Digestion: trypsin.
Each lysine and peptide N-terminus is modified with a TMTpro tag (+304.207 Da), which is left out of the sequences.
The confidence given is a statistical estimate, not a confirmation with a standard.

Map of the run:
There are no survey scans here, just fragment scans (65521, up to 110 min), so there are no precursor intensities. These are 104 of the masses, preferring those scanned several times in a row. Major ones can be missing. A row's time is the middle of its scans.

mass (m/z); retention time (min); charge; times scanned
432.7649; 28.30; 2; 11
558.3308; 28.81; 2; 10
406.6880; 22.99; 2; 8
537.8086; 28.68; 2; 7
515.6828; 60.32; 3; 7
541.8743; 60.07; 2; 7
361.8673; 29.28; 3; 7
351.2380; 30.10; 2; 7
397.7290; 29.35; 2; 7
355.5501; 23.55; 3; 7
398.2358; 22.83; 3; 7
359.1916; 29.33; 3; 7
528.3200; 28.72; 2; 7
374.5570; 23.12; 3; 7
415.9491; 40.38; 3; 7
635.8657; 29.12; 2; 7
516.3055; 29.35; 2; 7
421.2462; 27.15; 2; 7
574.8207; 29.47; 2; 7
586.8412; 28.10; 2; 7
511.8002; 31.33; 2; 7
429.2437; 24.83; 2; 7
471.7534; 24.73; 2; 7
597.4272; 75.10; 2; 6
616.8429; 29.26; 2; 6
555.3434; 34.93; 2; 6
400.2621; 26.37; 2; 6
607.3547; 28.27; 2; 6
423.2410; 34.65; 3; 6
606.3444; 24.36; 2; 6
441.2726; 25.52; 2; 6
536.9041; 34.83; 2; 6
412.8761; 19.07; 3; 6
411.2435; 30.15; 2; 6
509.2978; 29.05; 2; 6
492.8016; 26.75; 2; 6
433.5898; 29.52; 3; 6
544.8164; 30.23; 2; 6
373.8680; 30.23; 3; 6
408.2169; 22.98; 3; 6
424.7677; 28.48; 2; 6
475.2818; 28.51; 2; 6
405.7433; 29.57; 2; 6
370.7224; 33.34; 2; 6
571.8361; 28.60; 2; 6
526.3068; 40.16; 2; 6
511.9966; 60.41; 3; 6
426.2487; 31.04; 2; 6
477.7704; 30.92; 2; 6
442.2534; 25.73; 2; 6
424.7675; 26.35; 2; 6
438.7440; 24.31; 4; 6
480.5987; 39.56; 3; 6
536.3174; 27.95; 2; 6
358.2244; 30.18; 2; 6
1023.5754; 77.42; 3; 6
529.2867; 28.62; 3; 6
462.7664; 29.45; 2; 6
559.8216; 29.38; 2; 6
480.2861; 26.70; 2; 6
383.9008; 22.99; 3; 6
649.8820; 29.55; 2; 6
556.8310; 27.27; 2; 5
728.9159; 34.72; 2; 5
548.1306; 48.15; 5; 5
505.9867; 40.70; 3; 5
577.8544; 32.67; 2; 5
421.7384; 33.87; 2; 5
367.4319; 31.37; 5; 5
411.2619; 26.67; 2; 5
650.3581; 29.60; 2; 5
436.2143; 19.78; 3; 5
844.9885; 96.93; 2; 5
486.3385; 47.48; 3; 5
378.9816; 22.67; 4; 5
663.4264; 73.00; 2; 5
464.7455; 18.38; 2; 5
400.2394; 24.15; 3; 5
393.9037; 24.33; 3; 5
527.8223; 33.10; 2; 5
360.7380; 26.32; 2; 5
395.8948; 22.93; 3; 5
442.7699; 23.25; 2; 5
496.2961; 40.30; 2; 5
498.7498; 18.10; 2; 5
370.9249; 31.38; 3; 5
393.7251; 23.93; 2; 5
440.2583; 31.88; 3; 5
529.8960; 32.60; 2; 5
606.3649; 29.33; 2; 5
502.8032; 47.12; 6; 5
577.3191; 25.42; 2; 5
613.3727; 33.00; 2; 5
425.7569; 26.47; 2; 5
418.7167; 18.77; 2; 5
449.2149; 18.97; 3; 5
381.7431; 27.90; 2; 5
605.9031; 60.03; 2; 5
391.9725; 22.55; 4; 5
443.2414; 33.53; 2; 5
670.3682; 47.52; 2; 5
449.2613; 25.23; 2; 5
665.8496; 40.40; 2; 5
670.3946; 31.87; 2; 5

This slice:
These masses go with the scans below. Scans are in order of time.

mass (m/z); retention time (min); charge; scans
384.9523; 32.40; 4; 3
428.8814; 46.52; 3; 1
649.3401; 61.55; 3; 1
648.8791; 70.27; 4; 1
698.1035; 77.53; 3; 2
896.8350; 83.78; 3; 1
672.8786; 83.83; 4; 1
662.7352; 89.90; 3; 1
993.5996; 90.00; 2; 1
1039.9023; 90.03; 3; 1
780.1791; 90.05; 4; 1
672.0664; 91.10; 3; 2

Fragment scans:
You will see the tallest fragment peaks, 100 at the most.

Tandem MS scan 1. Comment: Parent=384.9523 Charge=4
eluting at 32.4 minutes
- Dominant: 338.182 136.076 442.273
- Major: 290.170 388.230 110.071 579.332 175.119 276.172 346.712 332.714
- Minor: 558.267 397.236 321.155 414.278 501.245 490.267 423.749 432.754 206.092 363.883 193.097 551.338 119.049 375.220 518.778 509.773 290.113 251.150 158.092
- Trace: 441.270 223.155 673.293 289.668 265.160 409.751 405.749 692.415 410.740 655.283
Rank 1: HHITADGYYR - 99%
Peak annotations: 110.071 Imm-H | 136.076 Imm-Y | 158.092 y1-NH3 | 175.119 y1 | 223.155 int. HI-CO | 251.150 int. HI | 265.160 b4 3+ | 290.170 b2 2+ | 321.155 y2-NH3 | 338.182 y2 | 346.712 b3 2+ | 388.230 b4-H2O 2+ | 397.236 b4 2+ | 414.278 a1 | 423.749 b5-H2O 2+ | 432.754 b5 2+ | 442.273 b1 | 490.267 b6 2+ | 501.245 y3 | 509.773 b7-H2O 2+ | 518.778 b7 2+ | 551.338 a2 | 558.267 y4 | 579.332 b2 | 655.283 y5-H2O | 673.293 y5 | 692.415 b3

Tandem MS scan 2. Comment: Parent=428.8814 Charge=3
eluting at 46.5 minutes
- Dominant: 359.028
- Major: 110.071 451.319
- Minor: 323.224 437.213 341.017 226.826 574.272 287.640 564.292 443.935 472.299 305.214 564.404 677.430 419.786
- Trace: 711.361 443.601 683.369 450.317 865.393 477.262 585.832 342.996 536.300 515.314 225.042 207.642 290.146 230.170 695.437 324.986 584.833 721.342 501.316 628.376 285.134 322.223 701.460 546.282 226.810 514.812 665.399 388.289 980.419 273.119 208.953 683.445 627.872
Rank 1: DGSFHFDR - 99%
Peak annotations: 110.071 Imm-H | 273.119 y2-NH3 | 287.640 y4 2+ | 290.146 y2 | 305.214 cleaved tag | 437.213 y3 | 477.262 b2 | 536.300 a3 | 546.282 b3-H2O | 564.292 b3 | 574.272 y4 | 683.369 a4 | 711.361 b4 | 721.342 y5 | 865.393 y7

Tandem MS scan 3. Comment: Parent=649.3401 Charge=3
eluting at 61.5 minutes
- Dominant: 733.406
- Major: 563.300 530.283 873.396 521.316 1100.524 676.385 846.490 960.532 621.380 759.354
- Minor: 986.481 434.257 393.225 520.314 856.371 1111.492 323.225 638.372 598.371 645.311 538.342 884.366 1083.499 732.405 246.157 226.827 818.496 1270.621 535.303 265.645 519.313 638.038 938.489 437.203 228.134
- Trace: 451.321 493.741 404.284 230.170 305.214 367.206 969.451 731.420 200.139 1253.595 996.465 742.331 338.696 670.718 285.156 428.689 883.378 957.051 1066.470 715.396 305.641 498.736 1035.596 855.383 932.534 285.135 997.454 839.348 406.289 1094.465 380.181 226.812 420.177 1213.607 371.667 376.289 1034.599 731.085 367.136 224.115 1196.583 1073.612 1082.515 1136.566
Rank 1: EEIGINLNNDHFAR - 99%
Peak annotations: 200.139 int. IN-CO | 228.134 int. IN | 246.157 y2 | 265.645 y4 2+ | 285.135 int. HF | 285.156 int. GIN | 305.214 cleaved tag | 367.136 int. NDH | 371.667 y6-NH3 2+ | 380.181 y6 2+ | 393.225 y3 | 428.689 y7-NH3 2+ | 434.257 b1 | 437.203 y7 2+ | 493.741 y8 2+ | 530.283 y4 | 535.303 a2 | 563.300 b2 | 645.311 y5 | 676.385 b3 | 715.396 b4-H2O | 733.406 b4 | 742.331 y6-NH3 | 759.354 y6 | 818.496 a5 | 846.490 b5 | 855.383 y7-H2O | 856.371 y7-NH3 | 873.396 y7 | 932.534 a6 | 960.532 b6 | 969.451 y8-NH3 | 986.481 y8 | 1073.612 b7 | 1082.515 y9-H2O | 1083.499 y9-NH3 | 1100.524 y9 | 1196.583 y10-NH3 | 1213.607 y10 | 1253.595 y11-NH3 | 1270.621 y11

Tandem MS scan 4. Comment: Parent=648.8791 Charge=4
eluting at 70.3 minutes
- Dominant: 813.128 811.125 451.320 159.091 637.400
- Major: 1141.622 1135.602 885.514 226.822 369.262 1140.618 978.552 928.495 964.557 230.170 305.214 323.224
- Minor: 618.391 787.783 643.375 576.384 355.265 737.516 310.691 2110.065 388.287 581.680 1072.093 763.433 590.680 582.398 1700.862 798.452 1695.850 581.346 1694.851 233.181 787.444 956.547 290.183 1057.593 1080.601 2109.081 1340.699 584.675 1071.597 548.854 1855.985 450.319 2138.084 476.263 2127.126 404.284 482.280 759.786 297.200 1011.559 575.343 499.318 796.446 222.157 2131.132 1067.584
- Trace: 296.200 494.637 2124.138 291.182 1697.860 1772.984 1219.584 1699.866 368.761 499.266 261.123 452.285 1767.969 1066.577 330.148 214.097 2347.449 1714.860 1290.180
Rank 1: KPYVRPMTSTWWK - 99%
Peak annotations: 159.091 Imm-W | 305.214 cleaved tag | 310.691 y2-NH3 2+ | 330.148 int. PMT | 369.262 b1 2+ | 451.320 y1 | 499.318 b3 2+ | 548.854 b4 2+ | 590.680 b10 3+ | 618.391 b5-NH3 2+ | 637.400 y2 | 737.516 b1 | 885.514 b10 2+ | 928.495 y12 2+ | 978.552 b11 2+ | 1011.559 y5 | 1071.597 b12 2+ | 1072.093 b12 2+ M+1 | 1340.699 y8 | 1855.985 y12

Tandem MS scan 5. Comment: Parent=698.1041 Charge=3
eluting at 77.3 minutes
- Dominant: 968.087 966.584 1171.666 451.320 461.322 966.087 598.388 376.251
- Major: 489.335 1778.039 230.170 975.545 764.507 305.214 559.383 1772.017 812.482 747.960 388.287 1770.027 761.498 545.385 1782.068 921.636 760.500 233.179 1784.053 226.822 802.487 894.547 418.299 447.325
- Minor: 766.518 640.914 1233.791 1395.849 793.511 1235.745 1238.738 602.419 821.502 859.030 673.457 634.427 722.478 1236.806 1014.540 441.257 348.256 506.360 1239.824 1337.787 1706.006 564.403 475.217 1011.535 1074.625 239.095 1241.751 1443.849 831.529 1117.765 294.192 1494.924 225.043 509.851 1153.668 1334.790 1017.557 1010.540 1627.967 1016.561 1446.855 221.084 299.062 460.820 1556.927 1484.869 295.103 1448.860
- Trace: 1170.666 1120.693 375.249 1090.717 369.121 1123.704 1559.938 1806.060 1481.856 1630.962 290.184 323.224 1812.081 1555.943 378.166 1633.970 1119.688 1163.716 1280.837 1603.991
Rank 1: AIKPVYDVFK - 99%
Peak annotations: 305.214 cleaved tag | 348.256 a1 | 376.251 b1 | 378.166 int. VYD | 451.320 y1 | 461.322 b3 2+ | 475.217 int. PVYD | 489.335 b2 | 509.851 b4 2+ | 559.383 b5 2+ | 598.388 y2 | 640.914 b6 2+ | 747.960 b8 2+ | 802.487 y8 2+ | 812.482 y4 | 821.502 b9 2+ | 859.030 y9 2+ | 921.636 b3 | 975.545 y5 | 1117.765 b5 | 1171.666 y7 | 1395.849 b7 | 1494.924 b8
Looks chimeric with: LALASALK (2+), giving 564.403 y2 | 602.419 b3 | 673.457 b4 | 722.478 y4 | 793.511 y5 | 831.529 b6

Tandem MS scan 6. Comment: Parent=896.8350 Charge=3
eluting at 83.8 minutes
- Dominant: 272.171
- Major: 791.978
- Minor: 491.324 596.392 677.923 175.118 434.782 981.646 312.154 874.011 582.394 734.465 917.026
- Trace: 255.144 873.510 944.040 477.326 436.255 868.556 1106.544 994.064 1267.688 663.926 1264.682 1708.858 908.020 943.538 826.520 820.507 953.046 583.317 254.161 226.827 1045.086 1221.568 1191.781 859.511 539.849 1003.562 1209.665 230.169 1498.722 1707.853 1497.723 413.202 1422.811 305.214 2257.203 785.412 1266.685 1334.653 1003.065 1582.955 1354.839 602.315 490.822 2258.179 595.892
Rank 1: MKLPIYLDYSATTPVDPR - 99%
Peak annotations: 175.118 y1 | 254.161 y2-H2O | 255.144 y2-NH3 | 272.171 y2 | 305.214 cleaved tag | 312.154 int. PVD | 413.202 int. TPVD | 434.782 b2 2+ | 436.255 b1 | 491.324 b3 2+ | 539.849 b4 2+ | 583.317 y5 | 596.392 b5 2+ | 602.315 int. PIYLD | 677.923 b6 2+ | 734.465 b7 2+ | 785.412 y7 | 791.978 b8 2+ | 868.556 b2 | 873.510 b9 2+ | 874.011 b9 2+ M+1 | 908.020 b10-H2O 2+ | 917.026 b10 2+ | 943.538 b11-H2O 2+ | 944.040 b11-H2O 2+ M+1 | 981.646 b3 | 994.064 b12-H2O 2+ | 1003.065 b12 2+ | 1003.562 b12 2+ M+1 | 1045.086 b13-NH3 2+ | 1106.544 y10 | 1191.781 b5 | 1221.568 y11 | 1334.653 y12 | 1354.839 b6 | 1497.723 y13 | 1498.722 y13 M+1 | 1582.955 b8 | 1707.853 y15 | 1708.858 y15 M+1

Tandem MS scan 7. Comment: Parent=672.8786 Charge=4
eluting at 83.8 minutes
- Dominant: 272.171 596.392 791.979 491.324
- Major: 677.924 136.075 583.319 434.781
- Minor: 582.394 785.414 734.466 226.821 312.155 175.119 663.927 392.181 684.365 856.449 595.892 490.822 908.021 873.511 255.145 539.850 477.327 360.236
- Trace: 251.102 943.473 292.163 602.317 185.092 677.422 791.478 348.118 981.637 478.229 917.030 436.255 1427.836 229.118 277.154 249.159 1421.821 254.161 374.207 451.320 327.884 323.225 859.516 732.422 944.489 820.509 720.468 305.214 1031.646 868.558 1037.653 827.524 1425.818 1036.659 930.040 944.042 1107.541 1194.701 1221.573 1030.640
Same neutral mass as scan 6, at another charge and at about the same time. Shared peaks include scan 6's b8 2+, b9 2+, b10 2+, y1, y2, y5, y7 and y11.
Rank 1: MKLPIYLDYSATTPVDPR - 99%
Peak annotations: 136.075 Imm-Y | 175.119 y1 | 229.118 int. LD | 249.159 int. IY-CO | 251.102 int. YS | 254.161 y2-H2O | 255.145 y2-NH3 | 272.171 y2 | 277.154 int. IY | 292.163 y5 2+ | 305.214 cleaved tag | 312.155 int. PVD | 374.207 int. PIY | 392.181 int. YLD | 434.781 b2 2+ | 436.255 b1 | 491.324 b3 2+ | 539.850 b4 2+ | 583.319 y5 | 596.392 b5 2+ | 602.317 int. PIYLD | 677.924 b6 2+ | 684.365 y6 | 734.466 b7 2+ | 785.414 y7 | 791.979 b8 2+ | 856.449 y8 | 868.558 b2 | 873.511 b9 2+ | 908.021 b10-H2O 2+ | 917.030 b10 2+ | 981.637 b3 | 1221.573 y11

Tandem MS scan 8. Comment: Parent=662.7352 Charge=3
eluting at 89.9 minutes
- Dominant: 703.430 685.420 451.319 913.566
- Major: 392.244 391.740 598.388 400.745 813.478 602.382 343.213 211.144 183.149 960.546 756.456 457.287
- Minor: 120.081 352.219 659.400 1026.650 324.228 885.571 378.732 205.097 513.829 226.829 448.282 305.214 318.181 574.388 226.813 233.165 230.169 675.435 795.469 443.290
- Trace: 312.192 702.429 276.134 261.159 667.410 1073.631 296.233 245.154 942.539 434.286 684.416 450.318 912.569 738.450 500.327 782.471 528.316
Rank 1: SPLTPIIFGASFK - 99%
Peak annotations: 120.081 Imm-F | 183.149 int. PL-CO | 205.097 int. FG | 211.144 int. PL | 233.165 int. IF-CO | 261.159 int. IF | 276.134 int. FGA | 305.214 cleaved tag | 312.192 int. PLT | 318.181 int. IFG | 324.228 int. PII | 343.213 y3 2+ | 378.732 y4 2+ | 392.244 b1 | 451.319 y1 | 528.316 y7-H2O 2+ | 574.388 a3 | 598.388 y2 | 602.382 b3 | 667.410 y3-H2O | 675.435 a4 | 685.420 y3 | 703.430 b4 | 738.450 y4-H2O | 756.456 y4 | 782.471 b5-H2O | 795.469 y5-H2O | 813.478 y5 | 885.571 a6 | 913.566 b6 | 942.539 y6-H2O | 960.546 y6 | 1026.650 b7 | 1073.631 y7

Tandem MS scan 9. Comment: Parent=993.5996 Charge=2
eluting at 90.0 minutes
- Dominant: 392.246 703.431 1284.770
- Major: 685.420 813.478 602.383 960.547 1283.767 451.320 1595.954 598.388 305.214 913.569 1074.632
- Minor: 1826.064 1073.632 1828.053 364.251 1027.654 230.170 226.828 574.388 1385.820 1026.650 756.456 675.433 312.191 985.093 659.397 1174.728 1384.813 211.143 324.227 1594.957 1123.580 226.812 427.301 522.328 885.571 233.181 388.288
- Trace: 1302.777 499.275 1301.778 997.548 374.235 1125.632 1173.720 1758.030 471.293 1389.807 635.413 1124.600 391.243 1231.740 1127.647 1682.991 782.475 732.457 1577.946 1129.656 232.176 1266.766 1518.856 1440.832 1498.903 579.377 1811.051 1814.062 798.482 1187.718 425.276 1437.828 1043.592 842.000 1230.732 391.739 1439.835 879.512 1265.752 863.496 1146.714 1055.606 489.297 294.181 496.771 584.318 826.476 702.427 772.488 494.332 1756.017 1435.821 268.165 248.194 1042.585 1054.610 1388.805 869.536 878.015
Same neutral mass as scan 8, in a different charge state and at about the same time. Shared peaks include scan 8's b7, y1, y2, y3, y4, y5, y6 and y7.
Rank 1: SPLTPIIFGASFK - 99%
Peak annotations: 211.143 int. PL | 294.181 int. PLT-H2O | 305.214 cleaved tag | 312.191 int. PLT | 324.227 int. PII | 364.251 a1 | 392.246 b1 | 425.276 int. LTPI | 451.320 y1 | 471.293 b2-H2O | 489.297 b2 | 522.328 int. PLTPI | 574.388 a3 | 598.388 y2 | 602.383 b3 | 635.413 int. PLTPII | 675.433 a4 | 685.420 y3 | 703.431 b4 | 756.456 y4 | 782.475 b5-H2O | 813.478 y5 | 885.571 a6 | 913.569 b6 | 960.547 y6 | 985.093 p-NH3 2+ | 1026.650 b7 | 1027.654 b7 M+1 | 1073.632 y7 | 1074.632 y7 M+1 | 1173.720 b8 | 1230.732 b9 | 1265.752 y9-H2O | 1266.766 y9-H2O M+1 | 1283.767 y9 | 1301.778 b10 | 1302.777 b10 M+1 | 1384.813 y10 | 1388.805 b11 | 1594.957 y12

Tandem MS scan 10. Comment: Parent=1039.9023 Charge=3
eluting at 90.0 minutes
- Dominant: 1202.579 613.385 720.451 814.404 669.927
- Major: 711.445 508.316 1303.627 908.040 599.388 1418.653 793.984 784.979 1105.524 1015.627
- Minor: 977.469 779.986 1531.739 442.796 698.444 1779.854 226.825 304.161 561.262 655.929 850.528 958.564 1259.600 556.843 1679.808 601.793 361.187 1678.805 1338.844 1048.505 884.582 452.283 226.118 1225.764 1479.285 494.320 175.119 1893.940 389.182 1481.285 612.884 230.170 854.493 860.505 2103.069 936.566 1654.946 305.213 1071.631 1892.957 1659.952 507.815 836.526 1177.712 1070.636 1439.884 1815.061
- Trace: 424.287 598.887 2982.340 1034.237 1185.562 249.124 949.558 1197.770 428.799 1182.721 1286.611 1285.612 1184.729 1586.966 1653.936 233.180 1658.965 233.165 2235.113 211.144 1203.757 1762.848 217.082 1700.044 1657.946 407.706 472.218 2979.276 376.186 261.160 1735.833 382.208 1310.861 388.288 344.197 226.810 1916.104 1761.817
Rank 1: FKMPIITFIDTPGAYPGVGAEER - 99%
Peak annotations: 175.119 y1 | 211.144 int. PI | 217.082 int. DT | 226.118 int. PGA | 233.165 int. FI-CO | 249.124 int. TF | 261.160 int. FI | 304.161 y2 | 305.213 cleaved tag | 376.186 int. FID | 382.208 int. PGVGA | 389.182 int. PGAY | 407.706 y8 2+ | 424.287 a1 | 442.796 b2 2+ | 452.283 b1 | 508.316 b3 2+ | 556.843 b4 2+ | 561.262 y5 | 601.793 y12 2+ | 613.385 b5 2+ | 669.927 b6 2+ | 711.445 b7-H2O 2+ | 720.451 b7 2+ | 784.979 b8-H2O 2+ | 793.984 b8 2+ | 814.404 y8 | 850.528 b9 2+ | 884.582 b2 | 908.040 b10 2+ | 949.558 b11-H2O 2+ | 958.564 b11 2+ | 977.469 y9 | 1015.627 b3 | 1048.505 y10 | 1105.524 y11 | 1185.562 y12-NH3 | 1197.770 a5 | 1202.579 y12 | 1225.764 b5 | 1285.612 y13-H2O | 1286.611 y13-NH3 | 1303.627 y13 | 1338.844 b6 | 1418.653 y14 | 1439.884 b7 | 1531.739 y15 | 1586.966 b8 | 1678.805 y16 | 1679.808 y16 M+1 | 1700.044 b9 | 1779.854 y17 | 1815.061 b10 | 1916.104 b11 | 2103.069 y20

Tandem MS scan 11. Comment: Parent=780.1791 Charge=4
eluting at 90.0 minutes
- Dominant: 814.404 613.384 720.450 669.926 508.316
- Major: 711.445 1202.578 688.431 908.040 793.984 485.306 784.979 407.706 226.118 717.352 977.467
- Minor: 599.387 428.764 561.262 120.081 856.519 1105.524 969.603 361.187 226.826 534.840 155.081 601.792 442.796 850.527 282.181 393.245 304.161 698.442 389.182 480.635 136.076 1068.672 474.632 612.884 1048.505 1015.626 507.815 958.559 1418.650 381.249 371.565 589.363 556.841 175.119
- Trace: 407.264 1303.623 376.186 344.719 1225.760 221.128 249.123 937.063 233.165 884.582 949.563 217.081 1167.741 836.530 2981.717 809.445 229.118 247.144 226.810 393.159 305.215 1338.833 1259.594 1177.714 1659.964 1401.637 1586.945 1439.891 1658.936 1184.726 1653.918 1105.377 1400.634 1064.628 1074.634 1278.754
Same neutral mass as scan 10, at another charge and at about the same time. The peaks in common include scan 10's y8 2+, y9, y10, y11, y12, y12 2+, y13 and y14.
Rank 1: FKMPIITFIDTPGAYPGVGAEER - 99%
Peak annotations: 120.081 Imm-F | 136.076 Imm-Y | 155.081 int. PG | 175.119 y1 | 217.081 int. DT | 221.128 int. TF-CO | 226.118 int. PGA | 229.118 int. ID | 249.123 int. TF | 304.161 y2 | 305.215 cleaved tag | 376.186 int. FID | 389.182 int. PGAY | 407.706 y8 2+ | 442.796 b2 2+ | 508.316 b3 2+ | 556.841 b4 2+ | 561.262 y5 | 601.792 y12 2+ | 613.384 b5 2+ | 669.926 b6 2+ | 711.445 b7-H2O 2+ | 717.352 y7 | 720.450 b7 2+ | 784.979 b8-H2O 2+ | 793.984 b8 2+ | 814.404 y8 | 850.527 b9 2+ | 884.582 b2 | 908.040 b10 2+ | 949.563 b11-H2O 2+ | 958.559 b11 2+ | 977.467 y9 | 1015.626 b3 | 1048.505 y10 | 1105.524 y11 | 1202.578 y12 | 1225.760 b5 | 1303.623 y13 | 1338.833 b6 | 1400.634 y14-H2O | 1401.637 y14-NH3 | 1418.650 y14 | 1439.891 b7 | 1586.945 b8

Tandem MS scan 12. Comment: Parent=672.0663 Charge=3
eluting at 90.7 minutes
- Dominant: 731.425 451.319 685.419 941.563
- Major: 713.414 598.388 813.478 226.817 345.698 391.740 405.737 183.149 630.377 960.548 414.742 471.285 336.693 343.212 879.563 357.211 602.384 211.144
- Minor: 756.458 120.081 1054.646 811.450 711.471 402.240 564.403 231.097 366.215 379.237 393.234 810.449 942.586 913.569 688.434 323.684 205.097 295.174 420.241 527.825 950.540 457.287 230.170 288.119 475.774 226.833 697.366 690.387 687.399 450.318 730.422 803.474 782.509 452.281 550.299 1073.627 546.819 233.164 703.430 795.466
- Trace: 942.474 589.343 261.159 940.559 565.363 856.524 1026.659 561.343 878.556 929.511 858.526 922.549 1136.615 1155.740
Relative to scan 9, this peptide measures about 27.99 Da heavier. The peaks in common include that scan's y1, y2, y3, y4, y5, y6 and y7. Moved by the same mass: scan 9's b1 to 420.241, b3 to 630.377, b4 to 731.425, b6 to 941.563, b7 to 1054.646.
Rank 1: S[Formyl]PLTPIIFGASFK - 90%
Peak annotations: 120.081 Imm-F | 183.149 int. PL-CO | 205.097 int. FG | 211.144 int. PL | 233.164 int. IF-CO | 261.159 int. IF | 343.212 y3 2+ | 420.241 b1 | 451.319 y1 | 598.388 y2 | 602.384 a3 | 630.377 b3 | 685.419 y3 | 703.430 a4 | 713.414 b4-H2O | 731.425 b4 | 756.458 y4 | 795.466 y5-H2O | 813.478 y5 | 913.569 a6 | 941.563 b6 | 960.548 y6 | 1054.646 b7 | 1073.627 y7

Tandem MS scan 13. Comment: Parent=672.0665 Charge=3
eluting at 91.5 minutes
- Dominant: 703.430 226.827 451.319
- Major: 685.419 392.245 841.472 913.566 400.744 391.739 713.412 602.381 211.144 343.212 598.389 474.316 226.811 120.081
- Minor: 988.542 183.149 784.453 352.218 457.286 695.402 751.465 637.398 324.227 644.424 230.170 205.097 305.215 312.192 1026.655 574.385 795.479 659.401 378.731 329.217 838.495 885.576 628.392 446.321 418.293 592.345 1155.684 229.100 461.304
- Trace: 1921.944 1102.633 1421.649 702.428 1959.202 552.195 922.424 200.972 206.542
Against scan 9, this peptide measures about 27.99 Da heavier. Recurring here: that scan's b1, b3, b4, b6, b7, y1 and y2. Moved by the same mass: scan 9's y3 to 713.412, y4 to 784.453, y5 to 841.472, y6 to 988.542.
Rank 1: SPLTPIIFGAS[Formyl]FK - 90%
Peak annotations: 120.081 Imm-F | 183.149 int. PL-CO | 205.097 int. FG | 211.144 int. PL | 305.215 cleaved tag | 312.192 int. PLT | 324.227 int. PII | 392.245 b1 | 451.319 y1 | 461.304 a2 | 574.385 a3 | 598.389 y2 | 602.381 b3 | 685.419 b4-H2O | 695.402 y3-H2O | 703.430 b4 | 713.412 y3 | 784.453 y4 | 841.472 y5 | 885.576 a6 | 913.566 b6 | 988.542 y6 | 1026.655 b7

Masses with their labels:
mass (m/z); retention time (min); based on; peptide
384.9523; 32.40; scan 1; HHITADGYYR
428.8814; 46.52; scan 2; DGSFHFDR
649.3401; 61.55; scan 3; EEIGINLNNDHFAR
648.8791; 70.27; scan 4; KPYVRPMTSTWWK
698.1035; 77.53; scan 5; AIKPVYDVFK
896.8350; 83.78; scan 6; MKLPIYLDYSATTPVDPR
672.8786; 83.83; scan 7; MKLPIYLDYSATTPVDPR
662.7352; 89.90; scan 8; SPLTPIIFGASFK
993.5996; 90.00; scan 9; SPLTPIIFGASFK
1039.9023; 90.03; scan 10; FKMPIITFIDTPGAYPGVGAEER
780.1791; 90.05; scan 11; FKMPIITFIDTPGAYPGVGAEER
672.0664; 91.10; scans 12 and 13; SPLTPIIFGAS[Formyl]FK